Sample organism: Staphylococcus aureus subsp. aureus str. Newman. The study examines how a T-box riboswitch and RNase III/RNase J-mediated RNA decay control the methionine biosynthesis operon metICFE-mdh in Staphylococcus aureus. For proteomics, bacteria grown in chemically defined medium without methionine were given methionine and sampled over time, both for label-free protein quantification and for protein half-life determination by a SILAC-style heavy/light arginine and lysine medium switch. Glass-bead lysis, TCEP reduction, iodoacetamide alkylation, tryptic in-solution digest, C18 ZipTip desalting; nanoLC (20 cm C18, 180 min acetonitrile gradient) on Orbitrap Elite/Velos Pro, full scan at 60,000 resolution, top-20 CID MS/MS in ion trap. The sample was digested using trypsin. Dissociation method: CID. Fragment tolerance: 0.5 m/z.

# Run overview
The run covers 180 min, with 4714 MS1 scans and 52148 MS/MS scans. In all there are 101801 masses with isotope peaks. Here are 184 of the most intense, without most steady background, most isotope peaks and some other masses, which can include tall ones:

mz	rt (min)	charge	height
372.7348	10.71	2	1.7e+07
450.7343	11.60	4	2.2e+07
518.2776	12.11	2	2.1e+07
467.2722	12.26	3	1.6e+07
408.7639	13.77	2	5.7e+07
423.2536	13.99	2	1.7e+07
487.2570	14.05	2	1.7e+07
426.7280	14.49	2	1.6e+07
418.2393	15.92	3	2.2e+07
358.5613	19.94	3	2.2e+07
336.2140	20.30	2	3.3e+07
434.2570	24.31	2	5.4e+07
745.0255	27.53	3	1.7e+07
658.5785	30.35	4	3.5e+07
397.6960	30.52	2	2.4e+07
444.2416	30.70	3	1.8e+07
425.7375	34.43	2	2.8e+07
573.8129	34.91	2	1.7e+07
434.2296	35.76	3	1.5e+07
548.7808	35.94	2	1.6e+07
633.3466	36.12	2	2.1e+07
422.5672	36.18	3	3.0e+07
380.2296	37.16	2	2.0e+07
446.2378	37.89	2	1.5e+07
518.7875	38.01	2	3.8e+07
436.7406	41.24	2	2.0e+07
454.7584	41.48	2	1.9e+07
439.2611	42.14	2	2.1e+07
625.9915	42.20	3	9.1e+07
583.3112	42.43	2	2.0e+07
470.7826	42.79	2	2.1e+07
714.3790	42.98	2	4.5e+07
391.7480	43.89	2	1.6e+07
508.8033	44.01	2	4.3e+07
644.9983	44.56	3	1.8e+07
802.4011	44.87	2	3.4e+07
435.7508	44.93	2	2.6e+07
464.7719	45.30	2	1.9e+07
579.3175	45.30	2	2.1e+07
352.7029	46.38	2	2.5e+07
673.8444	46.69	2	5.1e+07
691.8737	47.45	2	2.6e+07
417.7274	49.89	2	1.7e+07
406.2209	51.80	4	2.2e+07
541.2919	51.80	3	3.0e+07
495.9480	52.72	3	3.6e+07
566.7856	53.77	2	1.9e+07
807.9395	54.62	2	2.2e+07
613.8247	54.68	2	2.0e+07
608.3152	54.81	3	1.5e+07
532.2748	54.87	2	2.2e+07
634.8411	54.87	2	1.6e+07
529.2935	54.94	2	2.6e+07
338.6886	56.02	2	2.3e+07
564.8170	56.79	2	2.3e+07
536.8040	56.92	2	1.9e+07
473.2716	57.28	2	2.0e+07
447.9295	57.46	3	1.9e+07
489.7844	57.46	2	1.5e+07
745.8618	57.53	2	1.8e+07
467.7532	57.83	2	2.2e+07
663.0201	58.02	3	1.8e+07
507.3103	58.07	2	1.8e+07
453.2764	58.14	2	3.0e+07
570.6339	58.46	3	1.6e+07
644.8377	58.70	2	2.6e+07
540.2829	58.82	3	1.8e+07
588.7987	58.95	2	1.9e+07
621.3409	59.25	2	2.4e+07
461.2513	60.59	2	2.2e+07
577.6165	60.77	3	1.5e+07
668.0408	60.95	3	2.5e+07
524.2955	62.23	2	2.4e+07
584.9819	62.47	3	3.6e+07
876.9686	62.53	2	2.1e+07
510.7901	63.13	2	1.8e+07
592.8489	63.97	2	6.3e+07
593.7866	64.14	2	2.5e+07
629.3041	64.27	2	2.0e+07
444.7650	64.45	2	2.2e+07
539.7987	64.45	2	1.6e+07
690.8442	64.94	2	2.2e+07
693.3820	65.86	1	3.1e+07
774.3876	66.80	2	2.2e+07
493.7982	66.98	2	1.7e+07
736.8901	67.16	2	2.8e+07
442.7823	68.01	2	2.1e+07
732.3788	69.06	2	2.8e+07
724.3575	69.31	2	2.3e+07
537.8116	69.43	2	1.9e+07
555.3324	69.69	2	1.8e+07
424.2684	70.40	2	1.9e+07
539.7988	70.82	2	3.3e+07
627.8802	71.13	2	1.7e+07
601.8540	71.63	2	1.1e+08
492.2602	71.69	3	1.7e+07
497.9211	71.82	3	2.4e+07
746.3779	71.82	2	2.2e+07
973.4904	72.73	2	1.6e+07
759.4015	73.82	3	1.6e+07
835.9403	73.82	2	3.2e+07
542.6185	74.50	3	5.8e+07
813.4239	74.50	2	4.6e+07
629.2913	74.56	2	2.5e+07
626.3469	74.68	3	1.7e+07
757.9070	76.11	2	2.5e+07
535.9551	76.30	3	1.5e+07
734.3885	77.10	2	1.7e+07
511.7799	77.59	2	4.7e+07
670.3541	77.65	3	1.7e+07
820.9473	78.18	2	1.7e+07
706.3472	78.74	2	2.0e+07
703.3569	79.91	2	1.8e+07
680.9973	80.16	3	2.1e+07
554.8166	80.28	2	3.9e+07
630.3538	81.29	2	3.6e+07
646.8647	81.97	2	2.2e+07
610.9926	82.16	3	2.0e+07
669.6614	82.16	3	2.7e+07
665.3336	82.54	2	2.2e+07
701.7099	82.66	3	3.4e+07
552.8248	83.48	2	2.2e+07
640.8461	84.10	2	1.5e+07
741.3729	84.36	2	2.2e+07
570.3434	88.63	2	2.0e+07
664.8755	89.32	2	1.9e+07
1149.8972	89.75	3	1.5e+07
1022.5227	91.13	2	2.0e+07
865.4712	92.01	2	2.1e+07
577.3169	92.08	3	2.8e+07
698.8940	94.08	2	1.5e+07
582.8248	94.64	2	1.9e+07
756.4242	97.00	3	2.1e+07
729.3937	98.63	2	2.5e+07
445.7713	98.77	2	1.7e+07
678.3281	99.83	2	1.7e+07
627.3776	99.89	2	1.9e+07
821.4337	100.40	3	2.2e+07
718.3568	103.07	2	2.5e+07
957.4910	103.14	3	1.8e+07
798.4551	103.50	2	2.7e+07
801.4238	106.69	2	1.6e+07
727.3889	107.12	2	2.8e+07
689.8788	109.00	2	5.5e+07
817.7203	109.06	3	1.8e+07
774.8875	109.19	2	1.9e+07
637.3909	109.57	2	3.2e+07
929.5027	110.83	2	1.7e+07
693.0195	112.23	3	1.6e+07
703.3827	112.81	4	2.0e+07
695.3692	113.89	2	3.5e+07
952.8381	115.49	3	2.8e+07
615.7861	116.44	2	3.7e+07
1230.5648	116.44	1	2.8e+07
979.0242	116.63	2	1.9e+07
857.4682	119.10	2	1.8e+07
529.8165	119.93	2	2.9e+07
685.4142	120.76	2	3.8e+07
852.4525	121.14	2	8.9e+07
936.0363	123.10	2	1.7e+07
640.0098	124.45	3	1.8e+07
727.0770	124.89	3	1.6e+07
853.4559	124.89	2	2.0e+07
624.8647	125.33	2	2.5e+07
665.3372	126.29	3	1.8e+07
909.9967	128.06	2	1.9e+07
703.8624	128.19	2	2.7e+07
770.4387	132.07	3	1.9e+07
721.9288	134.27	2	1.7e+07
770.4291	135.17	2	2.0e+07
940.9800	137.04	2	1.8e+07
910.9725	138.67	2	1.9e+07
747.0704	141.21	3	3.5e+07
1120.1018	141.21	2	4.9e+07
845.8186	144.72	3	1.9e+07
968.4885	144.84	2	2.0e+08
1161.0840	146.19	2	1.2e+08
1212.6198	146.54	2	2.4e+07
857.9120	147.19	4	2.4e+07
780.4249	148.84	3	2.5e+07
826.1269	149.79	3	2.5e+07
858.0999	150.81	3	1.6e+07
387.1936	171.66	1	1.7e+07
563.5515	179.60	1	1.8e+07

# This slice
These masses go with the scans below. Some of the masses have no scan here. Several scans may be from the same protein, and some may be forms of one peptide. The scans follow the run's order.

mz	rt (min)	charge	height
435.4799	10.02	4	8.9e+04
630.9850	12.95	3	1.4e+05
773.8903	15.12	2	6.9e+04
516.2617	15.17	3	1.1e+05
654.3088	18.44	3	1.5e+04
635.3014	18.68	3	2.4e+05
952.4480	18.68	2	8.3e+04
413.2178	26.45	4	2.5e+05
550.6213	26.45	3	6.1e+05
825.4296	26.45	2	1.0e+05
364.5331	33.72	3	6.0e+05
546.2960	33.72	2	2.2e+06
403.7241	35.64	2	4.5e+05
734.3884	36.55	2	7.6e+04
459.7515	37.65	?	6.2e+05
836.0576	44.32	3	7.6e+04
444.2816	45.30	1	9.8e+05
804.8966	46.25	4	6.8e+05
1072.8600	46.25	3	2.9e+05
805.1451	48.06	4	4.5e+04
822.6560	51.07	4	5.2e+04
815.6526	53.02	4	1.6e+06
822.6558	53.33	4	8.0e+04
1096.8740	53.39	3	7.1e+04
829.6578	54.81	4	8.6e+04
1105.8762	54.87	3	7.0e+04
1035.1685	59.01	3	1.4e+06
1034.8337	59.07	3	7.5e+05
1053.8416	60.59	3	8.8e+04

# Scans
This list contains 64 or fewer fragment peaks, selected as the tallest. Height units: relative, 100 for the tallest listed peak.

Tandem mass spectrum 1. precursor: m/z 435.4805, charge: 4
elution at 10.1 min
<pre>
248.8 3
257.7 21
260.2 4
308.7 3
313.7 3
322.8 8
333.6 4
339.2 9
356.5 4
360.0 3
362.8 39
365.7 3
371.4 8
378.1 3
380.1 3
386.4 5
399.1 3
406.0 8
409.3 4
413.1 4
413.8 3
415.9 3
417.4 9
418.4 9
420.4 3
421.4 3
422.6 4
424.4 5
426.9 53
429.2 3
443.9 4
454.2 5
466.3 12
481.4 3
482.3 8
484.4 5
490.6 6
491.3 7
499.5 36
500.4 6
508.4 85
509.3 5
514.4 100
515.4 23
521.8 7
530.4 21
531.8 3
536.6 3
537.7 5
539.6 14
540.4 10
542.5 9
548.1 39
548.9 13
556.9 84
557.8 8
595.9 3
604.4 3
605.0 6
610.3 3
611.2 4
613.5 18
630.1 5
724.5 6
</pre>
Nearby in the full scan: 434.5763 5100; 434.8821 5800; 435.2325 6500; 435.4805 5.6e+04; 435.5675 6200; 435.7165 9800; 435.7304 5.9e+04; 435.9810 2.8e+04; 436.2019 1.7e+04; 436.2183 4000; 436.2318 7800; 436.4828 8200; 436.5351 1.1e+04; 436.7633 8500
Best match: NKHTYQNEPLPNRK
Certainty: 0.99
Protein: Uncharacterized protein (NWMN_1631, A0A0H3KH29)
Ion assignments: y4(2+) (257.7); b8(3+) (339.2); y6(2+) (362.8); b3 (380.1); y3 (417.4); b4 (481.4); b8(2+) (508.4); y4 (514.4); y4+i (515.4); y13(3+) (542.5); b9(2+) (556.9); b10(2+) (613.5); y6 (724.5)

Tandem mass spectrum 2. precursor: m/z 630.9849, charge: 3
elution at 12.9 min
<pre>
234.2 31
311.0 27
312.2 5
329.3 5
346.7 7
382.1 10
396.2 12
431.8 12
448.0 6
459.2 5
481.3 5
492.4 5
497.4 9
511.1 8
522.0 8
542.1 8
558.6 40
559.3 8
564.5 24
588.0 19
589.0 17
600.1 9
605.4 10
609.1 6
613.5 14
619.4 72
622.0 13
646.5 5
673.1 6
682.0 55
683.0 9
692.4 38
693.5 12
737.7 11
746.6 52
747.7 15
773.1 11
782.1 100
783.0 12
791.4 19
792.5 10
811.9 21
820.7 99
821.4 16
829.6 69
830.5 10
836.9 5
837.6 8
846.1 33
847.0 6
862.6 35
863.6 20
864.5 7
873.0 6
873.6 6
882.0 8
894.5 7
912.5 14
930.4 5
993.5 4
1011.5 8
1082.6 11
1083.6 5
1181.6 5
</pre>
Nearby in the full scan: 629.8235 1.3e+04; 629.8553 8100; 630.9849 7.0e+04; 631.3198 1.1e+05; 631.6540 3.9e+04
Best match: EAQAEADKSVAVSNKESK
Certainty: 0.99
Protein: Uncharacterized protein (NWMN_1631, A0A0H3KH29)
Ion assignments: y2 (234.2); b3 (329.3); y6(2+) (346.7); b4-H2O (382.1); y7(2+) (396.2); y9(2+) (481.3); b5-H2O (511.1); b11-H2O(2+) (542.1); y16(3+) (564.5); b6 or b12(2+) (600.1); y5 (605.4); y12(2+) (646.5); y13(2+) (682.0); y6 (692.4); y6+i (693.5); y14-H2O(2+) (737.7); y14(2+) (746.6); y15-H2O(2+) (773.1); y15(2+) (782.1); y7 (791.4); y7+i (792.5); b16-H2O(2+) (820.7); b16(2+) (829.6); y16(2+) (846.1); y8 (862.6); y8+i (863.6); b9-H2O (912.5); b9 (930.4); b10-H2O (1011.5); b11-H2O (1082.6); b12-H2O (1181.6)

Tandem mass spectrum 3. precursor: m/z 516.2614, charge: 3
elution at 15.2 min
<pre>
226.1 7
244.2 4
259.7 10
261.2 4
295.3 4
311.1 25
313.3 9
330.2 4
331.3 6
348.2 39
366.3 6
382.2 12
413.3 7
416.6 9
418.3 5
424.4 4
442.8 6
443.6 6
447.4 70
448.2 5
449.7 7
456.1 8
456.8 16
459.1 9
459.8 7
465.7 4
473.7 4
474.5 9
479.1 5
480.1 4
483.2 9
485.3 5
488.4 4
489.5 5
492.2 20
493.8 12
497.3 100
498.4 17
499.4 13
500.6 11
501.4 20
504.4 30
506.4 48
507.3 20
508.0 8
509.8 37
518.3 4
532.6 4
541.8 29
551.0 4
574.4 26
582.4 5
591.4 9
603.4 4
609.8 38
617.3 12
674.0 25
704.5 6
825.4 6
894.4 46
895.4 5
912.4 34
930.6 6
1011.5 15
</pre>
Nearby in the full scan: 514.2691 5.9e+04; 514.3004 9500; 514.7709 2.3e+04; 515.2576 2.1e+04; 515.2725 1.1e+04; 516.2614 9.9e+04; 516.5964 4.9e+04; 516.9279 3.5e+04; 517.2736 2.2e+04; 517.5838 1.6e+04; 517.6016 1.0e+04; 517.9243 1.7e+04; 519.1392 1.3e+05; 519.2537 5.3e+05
Against scan 2, the neutral mass is about 344.17 Da lighter. Moved by the same mass, divided by the ion's charge: that scan's y5 to 261.2 (y2 here), y6 to 348.2 (y3 here), y7 to 447.4 (y4 here), y8 to 518.3 (y5 here), y12(2+) to 474.5 (y9(2+) here).
Best match: EAQAEADKSVAVSNK
Certainty: 0.99
Protein: Uncharacterized protein (NWMN_1631, A0A0H3KH29)
Ion assignments: y2-NH3 (244.2); y5(2+) (259.7); y2 (261.2); b3-H2O (311.1); y3-H2O (330.2); y3 (348.2); b4-H2O (382.2); y8(2+) (416.6); y4 (447.4); y4+i (448.2); b9-H2O(2+) (456.8); y9(2+) (474.5); b10-H2O(2+) (506.4); y10(2+) (509.8); y5 (518.3); b11-H2O(2+) (541.8); b11(2+) (551.0); y11(2+) (574.4); b12-H2O(2+) (591.4); y12(2+) (609.8); y6 (617.3); y13(2+) (674.0); y7 (704.5); b8-H2O (825.4); b9-H2O (912.4); b10-H2O (1011.5)

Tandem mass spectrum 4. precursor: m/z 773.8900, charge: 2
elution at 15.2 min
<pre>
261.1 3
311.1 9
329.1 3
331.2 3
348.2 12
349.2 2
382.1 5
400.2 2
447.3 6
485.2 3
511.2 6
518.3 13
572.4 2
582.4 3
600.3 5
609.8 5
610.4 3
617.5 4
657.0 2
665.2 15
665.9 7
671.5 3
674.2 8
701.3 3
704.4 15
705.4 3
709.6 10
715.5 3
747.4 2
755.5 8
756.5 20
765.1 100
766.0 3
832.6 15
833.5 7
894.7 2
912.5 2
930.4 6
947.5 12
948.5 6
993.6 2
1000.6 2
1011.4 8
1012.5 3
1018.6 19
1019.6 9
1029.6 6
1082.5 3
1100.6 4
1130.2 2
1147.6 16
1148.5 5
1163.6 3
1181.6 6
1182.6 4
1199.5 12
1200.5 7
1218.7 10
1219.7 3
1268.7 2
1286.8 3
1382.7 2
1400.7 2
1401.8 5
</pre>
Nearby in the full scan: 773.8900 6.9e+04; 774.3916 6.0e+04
The same neutral mass as scan 3, at another charge and at about the same time. Shared peaks include scan 3's y2, y3, y4, y5, y6, y7 and y13(2+).
Best match: EAQAEADKSVAVSNK
Certainty: 0.99
Protein: Uncharacterized protein (NWMN_1631, A0A0H3KH29)
Ion assignments: y2 (261.1); b3-H2O (311.1); b3 (329.1); y3-NH3 (331.2); y3 (348.2); b4-H2O (382.1); b4 (400.2); y4 (447.3); b5-H2O (511.2); y5 (518.3); a6 (572.4); b6-H2O (582.4); b6 (600.3); y6 (617.5); y13(2+) (674.2); y7 (704.4); y7+i (705.4); y14(2+) (709.6); precursor-H2O(2+) (765.1); y8 (832.6); y8+i (833.5); b9-H2O (912.5); b9 (930.4); y9 (947.5); y9+i (948.5); y10-H2O (1000.6); b10-H2O (1011.4); y10 (1018.6); y10+i (1019.6); b10 (1029.6); b11-H2O (1082.5); b11 (1100.6); y11 (1147.6); y11+i (1148.5); b12-H2O (1181.6); b12 (1199.5); b12+i (1200.5); y12 (1218.7); y12+i (1219.7); b13-H2O (1268.7); b13 (1286.8); b14-H2O (1382.7)

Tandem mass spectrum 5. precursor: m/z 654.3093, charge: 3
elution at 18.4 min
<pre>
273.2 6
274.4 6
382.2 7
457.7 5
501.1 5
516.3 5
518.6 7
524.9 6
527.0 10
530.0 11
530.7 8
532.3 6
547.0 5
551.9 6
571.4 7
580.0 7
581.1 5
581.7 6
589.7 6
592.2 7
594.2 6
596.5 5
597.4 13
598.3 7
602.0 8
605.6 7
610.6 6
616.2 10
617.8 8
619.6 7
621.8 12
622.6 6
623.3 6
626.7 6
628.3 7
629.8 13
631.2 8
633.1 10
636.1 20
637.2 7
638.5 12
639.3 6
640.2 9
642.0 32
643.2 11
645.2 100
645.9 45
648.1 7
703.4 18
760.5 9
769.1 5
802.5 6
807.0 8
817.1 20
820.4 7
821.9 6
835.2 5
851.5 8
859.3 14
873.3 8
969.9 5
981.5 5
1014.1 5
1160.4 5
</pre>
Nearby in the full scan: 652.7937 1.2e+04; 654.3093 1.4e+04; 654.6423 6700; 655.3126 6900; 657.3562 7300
Best match: EAQAE[Carbamidomethyl]TDKSAAVSNEEPK
Certainty: 0.40
Could also be: [Carbamidomethyl]-EAQAETDKSAAVSNEEPK, probability 0.15; EAQAETDK[Carbamidomethyl]SAAVSNEEPK, probability 0.10; something unlisted, probability 0.35
Protein: Uncharacterized protein (NWMN_1631, A0A0H3KH29), if the peptide is right
Ion assignments (first sequence): b4-H2O (382.2); y10(2+) (516.3); y5 (616.2); b12(2+) (629.8); y6 (703.4); y15(2+) (817.1); b16(2+) (859.3); y8 (873.3)

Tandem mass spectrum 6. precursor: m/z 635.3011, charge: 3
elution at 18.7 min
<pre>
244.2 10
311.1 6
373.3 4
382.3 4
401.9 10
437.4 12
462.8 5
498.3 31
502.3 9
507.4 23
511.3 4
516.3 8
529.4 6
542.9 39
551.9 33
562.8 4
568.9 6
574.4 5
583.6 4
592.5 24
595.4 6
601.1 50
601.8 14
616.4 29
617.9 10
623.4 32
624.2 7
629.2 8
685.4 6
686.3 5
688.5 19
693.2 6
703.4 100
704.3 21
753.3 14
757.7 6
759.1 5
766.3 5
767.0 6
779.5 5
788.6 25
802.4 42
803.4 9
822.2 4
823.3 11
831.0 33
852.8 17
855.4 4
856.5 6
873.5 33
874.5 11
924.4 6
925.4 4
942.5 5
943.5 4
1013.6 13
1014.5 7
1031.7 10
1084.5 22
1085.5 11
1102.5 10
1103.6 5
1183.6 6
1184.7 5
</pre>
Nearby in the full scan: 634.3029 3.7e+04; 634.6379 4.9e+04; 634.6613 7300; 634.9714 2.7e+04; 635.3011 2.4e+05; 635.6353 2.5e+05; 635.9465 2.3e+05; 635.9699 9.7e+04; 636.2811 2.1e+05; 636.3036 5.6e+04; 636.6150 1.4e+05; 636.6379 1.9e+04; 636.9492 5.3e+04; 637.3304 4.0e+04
Best match: EAQAETDKSAAVSNEEPK
Certainty: 0.99
Protein: Uncharacterized protein (NWMN_1631, A0A0H3KH29)
Ion assignments: y2 (244.2); b3-H2O (311.1); y3 (373.3); b4-H2O (382.3); y7(2+) (401.9); b8(2+) or y8(2+) (437.4); y4 (502.3); b10-H2O(2+) or y10-H2O(2+) (507.4); b5-H2O (511.3); b11-H2O(2+) (542.9); b11(2+) (551.9); b12-H2O(2+) or y17(3+) (592.5); b12(2+) (601.1); y5 (616.4); y6-H2O (685.4); y13(2+) (688.5); y6 (703.4); y6+i (704.3); y14(2+) (753.3); b15(2+) (766.3); y15-H2O(2+) (779.5); y15(2+) (788.6); y7 (802.4); y7+i (803.4); b16(2+) (831.0); y16(2+) (852.8); y8 or b8 (873.5); b9-H2O (942.5); b10-H2O or y10-H2O (1013.6); y10 or b10 (1031.7); b11-H2O (1084.5); b11-H2O+i (1085.5); b11 (1102.5); b11+i (1103.6); b12-H2O (1183.6); b12-H2O+i (1184.7)

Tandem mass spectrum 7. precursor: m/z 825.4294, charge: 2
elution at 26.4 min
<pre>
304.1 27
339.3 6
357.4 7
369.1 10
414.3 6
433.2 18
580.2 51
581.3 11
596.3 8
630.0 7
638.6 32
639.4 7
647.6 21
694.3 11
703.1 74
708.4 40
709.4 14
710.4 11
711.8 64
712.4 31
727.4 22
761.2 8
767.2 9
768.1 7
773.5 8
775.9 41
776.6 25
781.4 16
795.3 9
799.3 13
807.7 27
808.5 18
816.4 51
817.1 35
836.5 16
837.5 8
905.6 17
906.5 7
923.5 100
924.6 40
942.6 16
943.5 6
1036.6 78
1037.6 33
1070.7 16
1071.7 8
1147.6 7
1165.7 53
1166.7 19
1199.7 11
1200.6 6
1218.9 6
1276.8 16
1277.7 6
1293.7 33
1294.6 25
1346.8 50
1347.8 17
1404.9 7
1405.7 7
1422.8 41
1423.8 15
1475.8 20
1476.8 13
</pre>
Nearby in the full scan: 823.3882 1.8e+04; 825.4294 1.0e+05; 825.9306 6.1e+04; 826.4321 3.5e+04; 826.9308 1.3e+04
Best match: VKEQELSQKFEER
Certainty: 0.99
Protein: Uncharacterized protein (NWMN_1631, A0A0H3KH29)
Ion assignments: y2 (304.1); b3-H2O (339.3); b3 (357.4); y3 (433.2); y4 (580.2); y4+i (581.3); b5-H2O (596.3); y10(2+) (647.6); y5 (708.4); y11(2+) (711.8); b6 (727.4); y12(2+) (775.9); precursor-H2O(2+) (816.4); y6 (836.5); y6+i (837.5); y7 (923.5); y7+i (924.6); b8 (942.6); b8+i (943.5); y8 (1036.6); y8+i (1037.6); b9 (1070.7); b9+i (1071.7); y9-H2O (1147.6); y9 (1165.7); y9+i (1166.7); b10-H2O (1199.7); y10 (1293.7); y10+i (1294.6); b11 (1346.8); b11+i (1347.8); y11 (1422.8); y11+i (1423.8); b12 (1475.8); b12+i (1476.8)

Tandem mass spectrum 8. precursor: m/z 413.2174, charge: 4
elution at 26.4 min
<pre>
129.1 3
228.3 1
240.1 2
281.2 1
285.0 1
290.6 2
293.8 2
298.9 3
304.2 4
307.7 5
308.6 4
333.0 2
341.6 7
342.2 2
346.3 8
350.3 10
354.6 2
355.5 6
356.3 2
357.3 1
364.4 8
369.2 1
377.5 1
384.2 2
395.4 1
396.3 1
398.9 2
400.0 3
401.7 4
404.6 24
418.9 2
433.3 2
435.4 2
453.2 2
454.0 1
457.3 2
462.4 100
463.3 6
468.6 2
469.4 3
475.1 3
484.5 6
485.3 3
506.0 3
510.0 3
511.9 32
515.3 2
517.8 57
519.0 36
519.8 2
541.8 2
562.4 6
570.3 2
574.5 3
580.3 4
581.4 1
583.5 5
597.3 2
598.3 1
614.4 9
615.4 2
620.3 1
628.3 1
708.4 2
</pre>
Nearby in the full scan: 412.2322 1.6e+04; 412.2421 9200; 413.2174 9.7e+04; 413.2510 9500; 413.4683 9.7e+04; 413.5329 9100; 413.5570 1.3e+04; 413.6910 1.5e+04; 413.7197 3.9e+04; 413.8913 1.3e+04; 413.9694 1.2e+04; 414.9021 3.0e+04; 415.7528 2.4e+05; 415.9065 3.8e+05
Same neutral mass as scan 7, at another charge and at about the same time. Shared peaks include that scan's y2, y3 and y4.
Best match: VKEQELSQKFEER
Certainty: 0.99
Protein: Uncharacterized protein (NWMN_1631, A0A0H3KH29)
Ion assignments: y2 (304.2); y8(3+) (346.3); b6(2+) (364.4); y3 (433.3); y7(2+) (462.4); y12-H2O(3+) (511.9); y12(3+) (517.8); y4 (580.3); y4+i (581.4); y9(2+) (583.5); b5 (614.4); b5+i (615.4)

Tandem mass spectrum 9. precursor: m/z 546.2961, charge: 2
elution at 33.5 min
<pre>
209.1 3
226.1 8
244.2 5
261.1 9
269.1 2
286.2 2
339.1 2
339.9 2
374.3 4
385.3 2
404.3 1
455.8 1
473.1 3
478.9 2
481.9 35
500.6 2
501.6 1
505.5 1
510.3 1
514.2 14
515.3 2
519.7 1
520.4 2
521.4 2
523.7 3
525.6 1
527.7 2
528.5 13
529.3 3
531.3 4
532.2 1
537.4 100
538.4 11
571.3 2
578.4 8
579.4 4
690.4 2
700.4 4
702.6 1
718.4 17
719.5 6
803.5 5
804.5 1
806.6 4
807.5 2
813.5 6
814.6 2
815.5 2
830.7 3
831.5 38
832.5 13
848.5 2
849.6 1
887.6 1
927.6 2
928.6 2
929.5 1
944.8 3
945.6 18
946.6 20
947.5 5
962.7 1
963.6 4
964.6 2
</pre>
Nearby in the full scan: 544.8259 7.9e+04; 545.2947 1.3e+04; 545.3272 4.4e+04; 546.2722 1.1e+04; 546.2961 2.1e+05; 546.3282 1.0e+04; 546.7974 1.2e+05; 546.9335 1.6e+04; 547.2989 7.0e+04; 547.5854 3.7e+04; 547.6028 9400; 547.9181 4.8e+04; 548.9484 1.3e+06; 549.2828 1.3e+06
Best match: ERVEGFLNK
Certainty: 0.99
Protein: Uncharacterized protein (NWMN_1631, A0A0H3KH29)
Ion assignments: y2-NH3 (244.2); y2 or y4(2+) (261.1); y3 (374.3); y8(2+) (481.9); b4 (514.2); b4+i (515.3); precursor-H2O(2+) (537.4); y5 (578.4); y5+i (579.4); b6-H2O (700.4); b6 (718.4); b6+i (719.5); a7 (803.5); y7 (806.6); y7+i (807.5); b7-H2O (813.5); b7-H2O+i (814.6); b7 (831.5); b7+i (832.5); b8-H2O (927.6); b8 (945.6)

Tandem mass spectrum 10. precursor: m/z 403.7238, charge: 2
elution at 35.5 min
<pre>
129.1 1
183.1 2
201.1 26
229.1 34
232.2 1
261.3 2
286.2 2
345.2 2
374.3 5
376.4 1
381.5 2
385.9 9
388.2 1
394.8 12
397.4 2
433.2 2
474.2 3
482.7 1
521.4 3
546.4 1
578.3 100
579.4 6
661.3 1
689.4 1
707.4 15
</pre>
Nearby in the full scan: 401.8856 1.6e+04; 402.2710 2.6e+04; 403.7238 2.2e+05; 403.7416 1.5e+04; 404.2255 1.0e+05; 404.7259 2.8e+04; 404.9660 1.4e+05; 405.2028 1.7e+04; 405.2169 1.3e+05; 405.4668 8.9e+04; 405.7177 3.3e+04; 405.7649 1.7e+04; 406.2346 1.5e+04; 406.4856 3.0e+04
Relative to scan 9, the neutral mass is about 285.14 Da lighter. Shared peaks include that scan's y3 and y5. Shifted by that mass: that scan's b4 to 229.1 (b2 here), y7 to 521.4 (y4 here).
Best match: VEGFLNK
Certainty: 0.90
Protein: Uncharacterized protein (NWMN_1631, A0A0H3KH29)
Ion assignments: a2 (201.1); b2 (229.1); y3 (374.3); precursor-H2O(2+) (394.8); y4 (521.4); y5 (578.3); y5+i (579.4); y6 (707.4)

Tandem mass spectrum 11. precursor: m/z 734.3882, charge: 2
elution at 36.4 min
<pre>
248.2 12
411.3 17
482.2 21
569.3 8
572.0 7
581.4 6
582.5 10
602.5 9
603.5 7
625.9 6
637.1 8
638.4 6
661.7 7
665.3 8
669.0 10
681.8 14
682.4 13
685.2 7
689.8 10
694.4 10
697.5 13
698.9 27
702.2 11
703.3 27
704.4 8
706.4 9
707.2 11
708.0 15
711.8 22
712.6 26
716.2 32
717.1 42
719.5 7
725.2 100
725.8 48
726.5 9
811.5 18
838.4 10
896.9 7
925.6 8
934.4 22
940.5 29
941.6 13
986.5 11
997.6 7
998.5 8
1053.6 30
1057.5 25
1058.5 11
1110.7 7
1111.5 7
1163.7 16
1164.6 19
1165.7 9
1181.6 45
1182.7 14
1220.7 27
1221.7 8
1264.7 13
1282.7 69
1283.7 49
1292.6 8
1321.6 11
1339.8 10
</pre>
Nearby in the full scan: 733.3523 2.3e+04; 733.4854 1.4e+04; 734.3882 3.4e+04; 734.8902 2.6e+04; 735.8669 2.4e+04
Best match: [Carbamidomethyl]-KTQLEETVAYTK
Certainty: 0.55
Could also be: K[Carbamidomethyl]TQLEETVAYTK, probability 0.20; something unlisted, probability 0.25
Protein: Uncharacterized protein (NWMN_1631, A0A0H3KH29), if the peptide is right
Ion assignments (first sequence): y2 (248.2); y3 (411.3); y4 (482.2); y5 (581.4); y10-H2O(2+) (582.5); y6-NH3 (665.3); y6 (682.4); precursor-H2O(2+) (725.2); y7 (811.5); y8 (940.5); y8+i (941.6); b8 (986.5); y9 (1053.6); b9 (1057.5); b9+i (1058.5); y10-H2O (1163.7); y10-NH3 (1164.6); y10-NH3+i (1165.7); y10 (1181.6); y10+i (1182.7); b10 (1220.7); b10+i (1221.7); y11 (1282.7); y11+i (1283.7); b11 (1321.6)

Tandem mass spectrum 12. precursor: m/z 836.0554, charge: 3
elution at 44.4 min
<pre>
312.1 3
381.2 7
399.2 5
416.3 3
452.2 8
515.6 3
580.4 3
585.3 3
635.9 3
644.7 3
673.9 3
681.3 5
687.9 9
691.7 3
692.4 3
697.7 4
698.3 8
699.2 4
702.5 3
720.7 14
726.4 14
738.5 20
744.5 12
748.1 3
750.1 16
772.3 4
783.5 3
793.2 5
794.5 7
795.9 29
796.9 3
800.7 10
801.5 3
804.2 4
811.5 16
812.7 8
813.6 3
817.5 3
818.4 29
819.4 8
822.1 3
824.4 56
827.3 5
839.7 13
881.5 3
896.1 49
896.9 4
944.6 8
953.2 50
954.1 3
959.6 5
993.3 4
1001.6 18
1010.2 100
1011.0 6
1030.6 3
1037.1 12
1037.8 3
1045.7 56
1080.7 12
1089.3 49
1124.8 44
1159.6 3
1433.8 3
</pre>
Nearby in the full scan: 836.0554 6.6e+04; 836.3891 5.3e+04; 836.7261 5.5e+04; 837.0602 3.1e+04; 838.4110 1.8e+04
Best match: EEASANNLSDTSQEAQEVQEAKK
Certainty: 0.99
Protein: Uncharacterized protein (NWMN_1631, A0A0H3KH29)
Ion assignments: b3-H2O (312.1); b4-H2O (399.2); y7(2+) (416.3); y10(2+) (580.4); y12(2+) (687.9); b7-H2O (698.3); y6 (702.5); y20(3+) (726.4); y13(2+) (738.5); y21(3+) (750.1); y14(2+) (795.9); b8-H2O (811.5); y15(2+) (839.7); y16(2+) (896.1); y17(2+) (953.2); y8 (959.6); y18(2+) (1010.2); y9 (1030.6); y19(2+) (1045.7); y20(2+) (1089.3); y21(2+) (1124.8); y10 (1159.6)

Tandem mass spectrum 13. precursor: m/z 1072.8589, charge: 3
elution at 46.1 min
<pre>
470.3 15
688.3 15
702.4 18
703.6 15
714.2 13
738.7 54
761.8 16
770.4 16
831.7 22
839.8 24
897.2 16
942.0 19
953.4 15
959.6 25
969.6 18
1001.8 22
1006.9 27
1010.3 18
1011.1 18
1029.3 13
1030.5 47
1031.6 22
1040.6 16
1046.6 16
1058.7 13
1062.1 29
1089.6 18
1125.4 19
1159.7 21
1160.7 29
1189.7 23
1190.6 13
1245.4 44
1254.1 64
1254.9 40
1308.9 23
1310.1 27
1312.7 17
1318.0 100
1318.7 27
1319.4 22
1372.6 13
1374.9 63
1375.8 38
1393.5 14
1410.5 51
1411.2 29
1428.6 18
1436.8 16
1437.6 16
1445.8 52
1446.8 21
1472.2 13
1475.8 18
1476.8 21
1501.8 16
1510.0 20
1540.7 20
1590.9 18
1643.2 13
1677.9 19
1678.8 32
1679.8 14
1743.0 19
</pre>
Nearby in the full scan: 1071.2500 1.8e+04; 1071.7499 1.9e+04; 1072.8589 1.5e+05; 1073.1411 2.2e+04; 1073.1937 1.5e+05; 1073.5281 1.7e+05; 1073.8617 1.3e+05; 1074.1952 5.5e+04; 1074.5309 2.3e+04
Against scan 12, this peptide measures about 710.41 Da heavier. The peaks in common include that scan's y6, y8, y9, y10, y13(2+), y15(2+), y17(2+) and y18(2+).
Best match: AQQAAIKEEASANNLSDTSQEAQEVQEAKK
Certainty: 0.99
Protein: Uncharacterized protein (NWMN_1631, A0A0H3KH29)
Ion assignments: b5 (470.3); y6 (702.4); b14(2+) (714.2); y13(2+) (738.7); b15(2+) (770.4); y7 (831.7); y15(2+) (839.8); y17(2+) (953.4); y8 (959.6); b9 (969.6); y28(3+) (1006.9); y18(2+) (1010.3); y9 (1030.5); y9+i (1031.6); b10 (1040.6); y10 (1159.7); y24-H2O(2+) (1308.9); b13 (1312.7); y24(2+) (1318.0); y12 (1374.9); y12+i (1375.8); y13 (1475.8); y14 (1590.9); y15 (1677.9)

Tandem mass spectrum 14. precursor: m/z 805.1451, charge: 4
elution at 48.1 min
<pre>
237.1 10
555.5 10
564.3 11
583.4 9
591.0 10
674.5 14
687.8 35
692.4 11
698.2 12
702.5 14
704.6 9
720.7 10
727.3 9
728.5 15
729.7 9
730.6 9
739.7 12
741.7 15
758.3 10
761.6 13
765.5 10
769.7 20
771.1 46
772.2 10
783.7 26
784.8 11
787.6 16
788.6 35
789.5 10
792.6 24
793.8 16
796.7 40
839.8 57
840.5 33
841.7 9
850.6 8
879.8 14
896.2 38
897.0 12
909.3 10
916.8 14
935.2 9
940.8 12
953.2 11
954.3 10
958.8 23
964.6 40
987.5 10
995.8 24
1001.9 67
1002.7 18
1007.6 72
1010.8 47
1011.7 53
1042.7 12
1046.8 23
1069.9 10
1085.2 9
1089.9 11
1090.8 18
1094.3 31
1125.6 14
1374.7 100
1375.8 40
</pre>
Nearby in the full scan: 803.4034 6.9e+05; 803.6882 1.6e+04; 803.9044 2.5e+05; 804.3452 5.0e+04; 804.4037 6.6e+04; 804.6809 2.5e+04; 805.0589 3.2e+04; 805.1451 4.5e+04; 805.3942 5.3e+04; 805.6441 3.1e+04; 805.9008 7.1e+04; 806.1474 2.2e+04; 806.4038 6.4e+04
Best match: AQQAAIKEEASANN[Deamidated]LSDTSQEAQEVQEAKK
Certainty: 0.35
Could also be: AQQAAIKEEASAN[Deamidated]NLSDTSQEAQEVQEAKK, probability 0.35; AQQAAIKEEASANNLSDTSQEAQEVQEAKK with an M+1 precursor, probability 0.10; something unlisted, probability 0.20
Protein: Uncharacterized protein (NWMN_1631, A0A0H3KH29), if the peptide is right
Ion assignments (first sequence): b11(2+) (564.3); b6 (583.4); y12(2+) (687.8); y6 (702.5); b15(2+) (771.1); y15(2+) (839.8); b8 (840.5); b8+i (841.7); y16(2+) (896.2); y26(3+) (940.8); y27(3+) (964.6); y18(2+) (1010.8); y20(2+) (1089.9); b21(2+) (1094.3); y12 (1374.7); y12+i (1375.8)

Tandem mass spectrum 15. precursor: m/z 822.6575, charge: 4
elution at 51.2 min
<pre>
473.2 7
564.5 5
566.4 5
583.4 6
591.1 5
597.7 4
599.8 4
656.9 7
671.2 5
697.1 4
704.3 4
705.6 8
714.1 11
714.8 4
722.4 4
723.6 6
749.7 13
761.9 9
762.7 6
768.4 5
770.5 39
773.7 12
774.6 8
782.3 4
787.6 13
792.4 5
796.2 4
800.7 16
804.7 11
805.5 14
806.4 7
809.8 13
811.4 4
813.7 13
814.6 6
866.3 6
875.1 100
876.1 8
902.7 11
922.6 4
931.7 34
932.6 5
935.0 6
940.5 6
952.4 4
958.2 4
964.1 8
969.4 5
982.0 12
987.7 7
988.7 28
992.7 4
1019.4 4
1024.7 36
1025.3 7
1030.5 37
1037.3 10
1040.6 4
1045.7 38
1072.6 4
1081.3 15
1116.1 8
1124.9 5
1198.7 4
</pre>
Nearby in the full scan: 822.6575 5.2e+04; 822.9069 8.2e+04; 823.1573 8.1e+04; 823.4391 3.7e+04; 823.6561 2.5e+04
Best match: AQQAAIKEEASANNLSDTSQEAQE[Carbamidomethyl]IQEAKK
Certainty: 0.25
Could also be: AQQAAIKEEASANNLSDTSQEAQEIQEAK[Carbamidomethyl]K, probability 0.20; AQQAAIKEEASANNLSDTSQE[Carbamidomethyl]AQEIQEAKK, probability 0.10; AQQAAIKEEASANNLSDTSQEAQEIQE[Carbamidomethyl]AKK, probability 0.10; something unlisted, probability 0.35
Protein: Uncharacterized protein (NWMN_1631, A0A0H3KH29), if the peptide is right
Ion assignments (first sequence): b6 (583.4); b14(2+) (714.1); b15(2+) (770.5); y21(3+) or y13(2+) (773.7); b16(2+) (813.7); y15(2+) (875.1); y24(3+) or y7 (902.7); y16(2+) (931.7); b9 (969.4); y17(2+) (988.7); y8 (1030.5); b10 (1040.6); y18(2+) (1045.7); y19(2+) (1081.3); b12 (1198.7)

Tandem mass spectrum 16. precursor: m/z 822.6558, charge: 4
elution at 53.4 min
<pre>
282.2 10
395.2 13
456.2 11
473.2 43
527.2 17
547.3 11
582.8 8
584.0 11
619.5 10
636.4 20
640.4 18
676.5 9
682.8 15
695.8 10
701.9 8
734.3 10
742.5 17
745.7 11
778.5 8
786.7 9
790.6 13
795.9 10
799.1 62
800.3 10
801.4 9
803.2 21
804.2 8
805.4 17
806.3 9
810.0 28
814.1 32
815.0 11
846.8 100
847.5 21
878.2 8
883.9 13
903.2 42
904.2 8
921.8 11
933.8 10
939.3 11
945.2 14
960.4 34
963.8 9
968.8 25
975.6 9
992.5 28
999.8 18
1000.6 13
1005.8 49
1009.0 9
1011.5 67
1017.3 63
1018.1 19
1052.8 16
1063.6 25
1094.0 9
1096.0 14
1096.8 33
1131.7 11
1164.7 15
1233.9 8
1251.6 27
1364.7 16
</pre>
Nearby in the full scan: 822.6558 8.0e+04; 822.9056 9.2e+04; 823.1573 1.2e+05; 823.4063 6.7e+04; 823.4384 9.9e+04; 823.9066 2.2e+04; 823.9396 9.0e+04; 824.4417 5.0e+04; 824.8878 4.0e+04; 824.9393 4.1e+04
Best match: [Carbamidomethyl]-AQQAAIKEEASANNLSDTSQEAQEIQEAKK
Certainty: 0.65
Could also be: something unlisted, probability 0.35
Protein: Uncharacterized protein (NWMN_1631, A0A0H3KH29), if the peptide is right
Ion assignments: b4 (456.2); b5 (527.2); b6 (640.4); b14(2+) (742.5); b15(2+) (799.1); y14(2+) (803.2); y15(2+) (846.8); y16(2+) (903.2); y17(2+) (960.4); y27(3+) (968.8); y28(3+) (1011.5); y18(2+) (1017.3); y19(2+) (1052.8); y20(2+) (1096.0); y21(2+) (1131.7)

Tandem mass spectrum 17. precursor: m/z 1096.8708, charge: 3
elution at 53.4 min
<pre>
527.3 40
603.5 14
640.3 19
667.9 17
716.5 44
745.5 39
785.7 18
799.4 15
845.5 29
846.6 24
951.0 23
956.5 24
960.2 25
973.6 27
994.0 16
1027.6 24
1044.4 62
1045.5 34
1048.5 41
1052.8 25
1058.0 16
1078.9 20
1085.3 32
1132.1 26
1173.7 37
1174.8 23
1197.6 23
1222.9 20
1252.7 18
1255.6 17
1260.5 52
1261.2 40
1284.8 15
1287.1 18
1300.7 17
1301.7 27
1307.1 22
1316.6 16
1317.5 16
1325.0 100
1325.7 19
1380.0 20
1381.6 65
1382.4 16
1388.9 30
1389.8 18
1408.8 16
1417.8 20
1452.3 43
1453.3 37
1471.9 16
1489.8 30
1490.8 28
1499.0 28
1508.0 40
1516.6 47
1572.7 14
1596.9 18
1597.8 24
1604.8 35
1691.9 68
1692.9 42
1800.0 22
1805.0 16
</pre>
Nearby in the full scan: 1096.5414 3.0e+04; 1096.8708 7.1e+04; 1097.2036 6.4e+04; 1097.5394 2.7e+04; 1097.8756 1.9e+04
Best match: not identified

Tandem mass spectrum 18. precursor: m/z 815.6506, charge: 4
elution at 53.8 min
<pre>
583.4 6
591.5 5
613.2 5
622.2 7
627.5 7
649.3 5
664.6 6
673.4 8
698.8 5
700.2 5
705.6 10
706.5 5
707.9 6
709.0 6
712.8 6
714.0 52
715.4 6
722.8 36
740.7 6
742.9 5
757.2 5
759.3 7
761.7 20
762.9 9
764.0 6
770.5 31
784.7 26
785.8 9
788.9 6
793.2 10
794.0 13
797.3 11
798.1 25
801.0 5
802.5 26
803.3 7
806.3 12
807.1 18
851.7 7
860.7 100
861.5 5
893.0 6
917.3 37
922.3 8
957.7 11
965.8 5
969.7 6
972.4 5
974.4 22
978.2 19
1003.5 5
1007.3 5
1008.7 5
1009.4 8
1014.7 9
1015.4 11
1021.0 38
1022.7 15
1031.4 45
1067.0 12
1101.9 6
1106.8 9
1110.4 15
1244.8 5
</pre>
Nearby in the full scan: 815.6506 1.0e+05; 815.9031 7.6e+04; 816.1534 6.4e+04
Best match: AQQAAIKEEASANN[Deamidated]LSDTSQEAQEIQEAKR
Certainty: 0.30
Could also be: AQQAAIKEEASANNLSDTSQ[Deamidated]EAQEIQEAKR, probability 0.10; AQQAAIKEEASAN[Deamidated]NLSDTSQEAQEIQEAKR, probability 0.10; AQQAAIKEEASANNLSDTSQEAQ[Deamidated]EIQEAKR, probability 0.10; something unlisted, probability 0.40
Protein: Uncharacterized protein (NWMN_1631, A0A0H3KH29), if the peptide is right
Ion assignments (first sequence): b6 (583.4); y15(2+) (860.7); y16(2+) (917.3); b9 (969.7); y17(2+) (974.4); y27(3+) (978.2); y28(3+) or b20-H2O(2+) (1021.0); y18-H2O(2+) or b10-H2O (1022.7); y18(2+) (1031.4); y19(2+) (1067.0); y20(2+) or b11-NH3 (1110.4)

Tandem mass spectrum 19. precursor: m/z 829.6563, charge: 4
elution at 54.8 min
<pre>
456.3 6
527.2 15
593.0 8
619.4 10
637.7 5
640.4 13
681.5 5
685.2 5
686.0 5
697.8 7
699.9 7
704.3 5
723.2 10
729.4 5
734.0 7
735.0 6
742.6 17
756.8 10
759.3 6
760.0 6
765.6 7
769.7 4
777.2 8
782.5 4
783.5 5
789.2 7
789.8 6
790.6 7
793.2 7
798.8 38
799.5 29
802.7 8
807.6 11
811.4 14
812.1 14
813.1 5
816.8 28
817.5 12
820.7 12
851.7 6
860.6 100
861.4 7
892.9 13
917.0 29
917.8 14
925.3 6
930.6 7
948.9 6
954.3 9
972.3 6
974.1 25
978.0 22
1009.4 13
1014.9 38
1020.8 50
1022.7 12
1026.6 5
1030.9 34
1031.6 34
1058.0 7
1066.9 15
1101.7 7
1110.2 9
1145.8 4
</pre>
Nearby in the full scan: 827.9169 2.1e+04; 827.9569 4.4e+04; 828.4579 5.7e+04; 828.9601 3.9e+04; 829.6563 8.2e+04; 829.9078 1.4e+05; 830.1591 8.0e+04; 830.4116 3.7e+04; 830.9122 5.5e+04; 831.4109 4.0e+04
Best match: [Carbamidomethyl]-AQQAAIKEEASANNLSDTSQEAQEIQEAKR
Certainty: 0.70
Could also be: something unlisted, probability 0.30
Protein: Uncharacterized protein (NWMN_1631, A0A0H3KH29), if the peptide is right
Ion assignments: b4 (456.3); b5 (527.2); b6 (640.4); b14(2+) (742.6); b15(2+) (798.8); y14(2+) (816.8); y15(2+) (860.6); y24(3+) (892.9); y16(2+) (917.0); y26(3+) (954.3); y17(2+) (974.1); y27(3+) (978.0); b9-NH3 (1009.4); y28(3+) (1020.8); b9 (1026.6); y18(2+) (1030.9); y19(2+) (1066.9); y20(2+) (1110.2)

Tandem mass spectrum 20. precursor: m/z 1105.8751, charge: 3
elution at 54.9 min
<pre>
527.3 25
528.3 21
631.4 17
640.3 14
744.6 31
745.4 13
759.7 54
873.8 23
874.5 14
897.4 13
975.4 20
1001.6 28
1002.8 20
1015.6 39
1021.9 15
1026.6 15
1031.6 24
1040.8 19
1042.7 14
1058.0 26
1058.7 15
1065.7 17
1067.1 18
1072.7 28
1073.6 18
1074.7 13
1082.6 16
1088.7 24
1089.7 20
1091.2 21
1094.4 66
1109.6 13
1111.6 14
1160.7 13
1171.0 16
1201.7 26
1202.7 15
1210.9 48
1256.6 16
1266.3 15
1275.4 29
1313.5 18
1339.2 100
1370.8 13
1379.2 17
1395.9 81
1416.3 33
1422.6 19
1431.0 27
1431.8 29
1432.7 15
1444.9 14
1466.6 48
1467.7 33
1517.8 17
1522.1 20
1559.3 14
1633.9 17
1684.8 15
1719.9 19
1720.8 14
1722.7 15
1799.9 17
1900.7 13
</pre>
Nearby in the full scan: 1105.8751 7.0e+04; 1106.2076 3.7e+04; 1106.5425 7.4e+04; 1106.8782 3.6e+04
Best match: [Carbamidomethyl]-AQQAAIKEEASANNLSDTSQEAQEIQEAKR
Certainty: 0.70
Could also be: something unlisted, probability 0.30
Protein: Uncharacterized protein (NWMN_1631, A0A0H3KH29), if the peptide is right
Ion assignments: b5 (527.3); y5 (631.4); b6 (640.3); y6 (744.6); y13(2+) (759.7); b8 (897.4); y8 (1001.6); y8+i (1002.8); b9 (1026.6); y9 (1072.7); y9+i (1073.6); y10 (1201.7); y10+i (1202.7); y26(2+) (1431.0); y27(2+) (1466.6); y13 (1517.8); y15 (1719.9); y15+i (1720.8)

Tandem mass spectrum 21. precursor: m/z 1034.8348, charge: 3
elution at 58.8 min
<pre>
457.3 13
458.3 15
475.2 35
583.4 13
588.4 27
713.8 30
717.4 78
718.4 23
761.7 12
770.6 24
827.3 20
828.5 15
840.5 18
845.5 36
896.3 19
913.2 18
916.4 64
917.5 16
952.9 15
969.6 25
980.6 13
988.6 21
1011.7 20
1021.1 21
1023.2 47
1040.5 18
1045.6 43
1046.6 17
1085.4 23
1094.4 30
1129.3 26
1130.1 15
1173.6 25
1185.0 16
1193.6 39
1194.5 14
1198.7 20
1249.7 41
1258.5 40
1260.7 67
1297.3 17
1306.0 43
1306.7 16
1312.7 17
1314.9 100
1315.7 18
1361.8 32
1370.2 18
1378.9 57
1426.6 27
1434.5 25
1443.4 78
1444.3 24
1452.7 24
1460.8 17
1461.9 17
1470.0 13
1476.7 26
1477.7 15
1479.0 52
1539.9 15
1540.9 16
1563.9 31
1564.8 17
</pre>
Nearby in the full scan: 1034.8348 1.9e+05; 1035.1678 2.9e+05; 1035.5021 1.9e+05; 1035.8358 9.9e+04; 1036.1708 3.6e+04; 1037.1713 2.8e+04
Best match: AQQAAIKEEASANNLSDTSQEAQEIQEAK
Certainty: 0.99
Protein: Uncharacterized protein (NWMN_1631, A0A0H3KH29)
Ion assignments: y4-H2O (457.3); y4-NH3 (458.3); y4 (475.2); b6 (583.4); y5 (588.4); b14(2+) (713.8); y6 (717.4); y6+i (718.4); b15(2+) (770.6); b8 (840.5); y7 (845.5); y16(2+) or y25-H2O(3+) (896.3); b18-H2O(2+) (913.2); y8 (916.4); y8+i (917.5); y17(2+) (952.9); b9 (969.6); y18(2+) (988.6); b10 (1040.5); y9 (1045.6); y9+i (1046.6); b21(2+) (1094.4); y10 (1173.6); b23(2+) (1193.6); b12 (1198.7); b24(2+) (1258.5); y11 (1260.7); b13 (1312.7); b25(2+) (1314.9); y12 (1361.8); b26(2+) (1378.9); b14 (1426.6); b27(2+) (1443.4); b28-H2O(2+) (1470.0); y13 (1476.7); y13+i (1477.7); b28(2+) (1479.0); b15 (1539.9); b15+i (1540.9); y14 (1563.9); y14+i (1564.8)

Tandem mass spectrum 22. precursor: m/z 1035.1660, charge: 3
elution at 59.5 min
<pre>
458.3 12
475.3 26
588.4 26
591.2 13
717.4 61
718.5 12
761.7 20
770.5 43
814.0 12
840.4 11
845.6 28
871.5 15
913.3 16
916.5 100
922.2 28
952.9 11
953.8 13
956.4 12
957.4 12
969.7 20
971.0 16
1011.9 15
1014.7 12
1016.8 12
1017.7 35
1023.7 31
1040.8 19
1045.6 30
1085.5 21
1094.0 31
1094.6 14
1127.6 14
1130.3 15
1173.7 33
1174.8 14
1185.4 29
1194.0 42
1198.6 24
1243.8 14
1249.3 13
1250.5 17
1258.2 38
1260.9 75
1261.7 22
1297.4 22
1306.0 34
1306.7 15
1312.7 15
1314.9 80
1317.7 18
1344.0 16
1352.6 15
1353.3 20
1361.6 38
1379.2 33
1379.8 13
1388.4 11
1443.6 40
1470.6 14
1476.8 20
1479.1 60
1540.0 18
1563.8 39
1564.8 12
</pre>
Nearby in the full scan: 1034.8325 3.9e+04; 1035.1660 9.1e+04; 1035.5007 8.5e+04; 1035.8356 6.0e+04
Best match: AQQAAIKEEASANNLSDTSQEAQEIQEAK with an M+1 precursor
Certainty: 0.75
Could also be: AQQAAIKEEASANNLSDTSQ[Deamidated]EAQEIQEAK, probability 0.05; something unlisted, probability 0.20
Protein: Uncharacterized protein (NWMN_1631, A0A0H3KH29)
Ion assignments (first sequence): y4-NH3 (458.3); y4 (475.3); y5 (588.4); y6 (717.4); y6+i (718.5); b15-H2O(2+) (761.7); b15(2+) (770.5); b16(2+) (814.0); b8 (840.4); y7 (845.6); b17(2+) (871.5); b18-H2O(2+) (913.3); y8 (916.5); b18(2+) (922.2); y17(2+) (952.9); b9 (969.7); b10 (1040.8); y9 (1045.6); b21(2+) (1094.0); b11 (1127.6); y10 (1173.7); y10+i (1174.8); b23(2+) (1194.0); b12 (1198.6); y11-NH3 (1243.8); b24-H2O(2+) (1249.3); b24(2+) (1258.2); y23(2+) or y11 (1260.9); b13 (1312.7); b25(2+) (1314.9); y25(2+) (1352.6); y12 (1361.6); y26(2+) (1388.4); b27(2+) (1443.6); y13 (1476.8); b28(2+) (1479.1); b15 (1540.0); y14 (1563.8); y14+i (1564.8)

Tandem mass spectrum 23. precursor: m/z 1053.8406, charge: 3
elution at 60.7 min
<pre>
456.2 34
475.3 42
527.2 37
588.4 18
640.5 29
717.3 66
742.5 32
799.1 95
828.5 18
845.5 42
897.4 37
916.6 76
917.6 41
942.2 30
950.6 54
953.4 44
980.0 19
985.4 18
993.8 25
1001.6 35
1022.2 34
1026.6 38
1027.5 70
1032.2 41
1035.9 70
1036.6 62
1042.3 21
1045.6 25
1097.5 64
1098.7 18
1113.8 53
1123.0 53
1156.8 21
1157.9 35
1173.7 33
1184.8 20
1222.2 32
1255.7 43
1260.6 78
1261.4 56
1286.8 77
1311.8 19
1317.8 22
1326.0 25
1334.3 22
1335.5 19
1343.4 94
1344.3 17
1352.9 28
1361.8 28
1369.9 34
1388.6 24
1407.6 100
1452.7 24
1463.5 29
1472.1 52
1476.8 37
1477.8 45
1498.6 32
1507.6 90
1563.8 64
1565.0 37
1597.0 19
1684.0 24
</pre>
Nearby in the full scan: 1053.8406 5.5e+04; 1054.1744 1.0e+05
Against scan 21, the neutral mass is about 57.02 Da heavier. Recurring here: that scan's y8, y9, y10, y11, y12, y13, y14 and y17(2+). Shifted by that mass: that scan's b6 to 640.5, b8 to 897.4, b9 to 1026.6, b10 to 1097.5, b12 to 1255.7.
Best match: [Carbamidomethyl]-AQQAAIKEEASANNLSDTSQEAQEIQEAK
Certainty: 0.65
Could also be: something unlisted, probability 0.35
Protein: Uncharacterized protein (NWMN_1631, A0A0H3KH29), if the peptide is right
Ion assignments: b4 (456.2); y4 (475.3); b5 (527.2); y5 (588.4); b6 (640.5); y6 (717.3); b14(2+) (742.5); b15(2+) (799.1); y7-NH3 (828.5); y7 (845.5); b8 (897.4); y8 (916.6); y8+i (917.6); b18(2+) (950.6); y17(2+) (953.4); b19(2+) (993.8); b9 (1026.6); y19(2+) (1032.2); y9 (1045.6); b10 (1097.5); b10+i (1098.7); b22(2+) (1157.9); y10 (1173.7); b23(2+) (1222.2); b12 (1255.7); y11 (1260.6); y11+i (1261.4); b24(2+) (1286.8); b25-H2O(2+) (1334.3); b25(2+) (1343.4); y25(2+) (1352.9); y12 (1361.8); y26(2+) (1388.6); b26(2+) (1407.6); y27(2+) (1452.7); b27(2+) (1472.1); y13 (1476.8); y14 (1563.8); y14+i (1565.0); b15 (1597.0); b16 (1684.0)

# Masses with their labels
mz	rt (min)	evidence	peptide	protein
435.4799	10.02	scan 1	NKHTYQNEPLPNRK	Uncharacterized protein (A0A0H3KH29)
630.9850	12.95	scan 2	EAQAEADKSVAVSNKESK	Uncharacterized protein (A0A0H3KH29)
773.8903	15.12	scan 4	EAQAEADKSVAVSNK	Uncharacterized protein (A0A0H3KH29)
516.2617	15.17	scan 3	EAQAEADKSVAVSNK	Uncharacterized protein (A0A0H3KH29)
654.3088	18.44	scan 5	EAQAE[Carbamidomethyl]TDKSAAVSNEEPK (only a guess)	Uncharacterized protein (A0A0H3KH29), if the peptide is right
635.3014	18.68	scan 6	EAQAETDKSAAVSNEEPK	Uncharacterized protein (A0A0H3KH29)
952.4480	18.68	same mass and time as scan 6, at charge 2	EAQAETDKSAAVSNEEPK	Uncharacterized protein (A0A0H3KH29)
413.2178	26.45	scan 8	VKEQELSQKFEER	Uncharacterized protein (A0A0H3KH29)
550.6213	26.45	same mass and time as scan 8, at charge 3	VKEQELSQKFEER	Uncharacterized protein (A0A0H3KH29)
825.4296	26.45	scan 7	VKEQELSQKFEER	Uncharacterized protein (A0A0H3KH29)
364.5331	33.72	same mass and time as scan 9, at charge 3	ERVEGFLNK	Uncharacterized protein (A0A0H3KH29)
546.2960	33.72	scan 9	ERVEGFLNK	Uncharacterized protein (A0A0H3KH29)
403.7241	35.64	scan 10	VEGFLNK	Uncharacterized protein (A0A0H3KH29)
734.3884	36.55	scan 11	[Carbamidomethyl]-KTQLEETVAYTK (uncertain)	Uncharacterized protein (A0A0H3KH29), if the peptide is right
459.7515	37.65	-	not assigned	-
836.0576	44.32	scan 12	EEASANNLSDTSQEAQEVQEAKK	Uncharacterized protein (A0A0H3KH29)
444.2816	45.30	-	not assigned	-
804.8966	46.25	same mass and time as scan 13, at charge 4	AQQAAIKEEASANNLSDTSQEAQEVQEAKK	Uncharacterized protein (A0A0H3KH29)
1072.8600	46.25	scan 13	AQQAAIKEEASANNLSDTSQEAQEVQEAKK	Uncharacterized protein (A0A0H3KH29)
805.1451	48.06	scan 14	AQQAAIKEEASANN[Deamidated]LSDTSQEAQEVQEAKK (only a guess)	Uncharacterized protein (A0A0H3KH29), if the peptide is right
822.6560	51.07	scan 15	AQQAAIKEEASANNLSDTSQEAQE[Carbamidomethyl]IQEAKK (only a guess)	Uncharacterized protein (A0A0H3KH29), if the peptide is right
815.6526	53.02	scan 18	AQQAAIKEEASANN[Deamidated]LSDTSQEAQEIQEAKR (only a guess)	Uncharacterized protein (A0A0H3KH29), if the peptide is right
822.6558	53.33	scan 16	[Carbamidomethyl]-AQQAAIKEEASANNLSDTSQEAQEIQEAKK (uncertain)	Uncharacterized protein (A0A0H3KH29), if the peptide is right
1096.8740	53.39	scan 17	not assigned	-
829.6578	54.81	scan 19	[Carbamidomethyl]-AQQAAIKEEASANNLSDTSQEAQEIQEAKR (uncertain)	Uncharacterized protein (A0A0H3KH29), if the peptide is right
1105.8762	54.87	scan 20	[Carbamidomethyl]-AQQAAIKEEASANNLSDTSQEAQEIQEAKR (uncertain)	Uncharacterized protein (A0A0H3KH29), if the peptide is right
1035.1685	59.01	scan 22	AQQAAIKEEASANNLSDTSQEAQEIQEAK with an M+1 precursor (modification uncertain)	Uncharacterized protein (A0A0H3KH29)
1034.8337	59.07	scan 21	AQQAAIKEEASANNLSDTSQEAQEIQEAK	Uncharacterized protein (A0A0H3KH29)
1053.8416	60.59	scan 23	[Carbamidomethyl]-AQQAAIKEEASANNLSDTSQEAQEIQEAK (uncertain)	Uncharacterized protein (A0A0H3KH29), if the peptide is right

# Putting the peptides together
- Scans 1, 2, 3, 4, 6, 7, 8, 9, 10, 12, 13, 21 and 22: 10 peptides of Uncharacterized protein (NWMN_1631, A0A0H3KH29). These scans cover residues 13-26, 59-71, 84-92, 102-130, 132-149, 185-202 and 208-237 of its 505 residues. Scans 5, 11, 14, 15, 16, 18, 19, 20 and 23 may belong here too.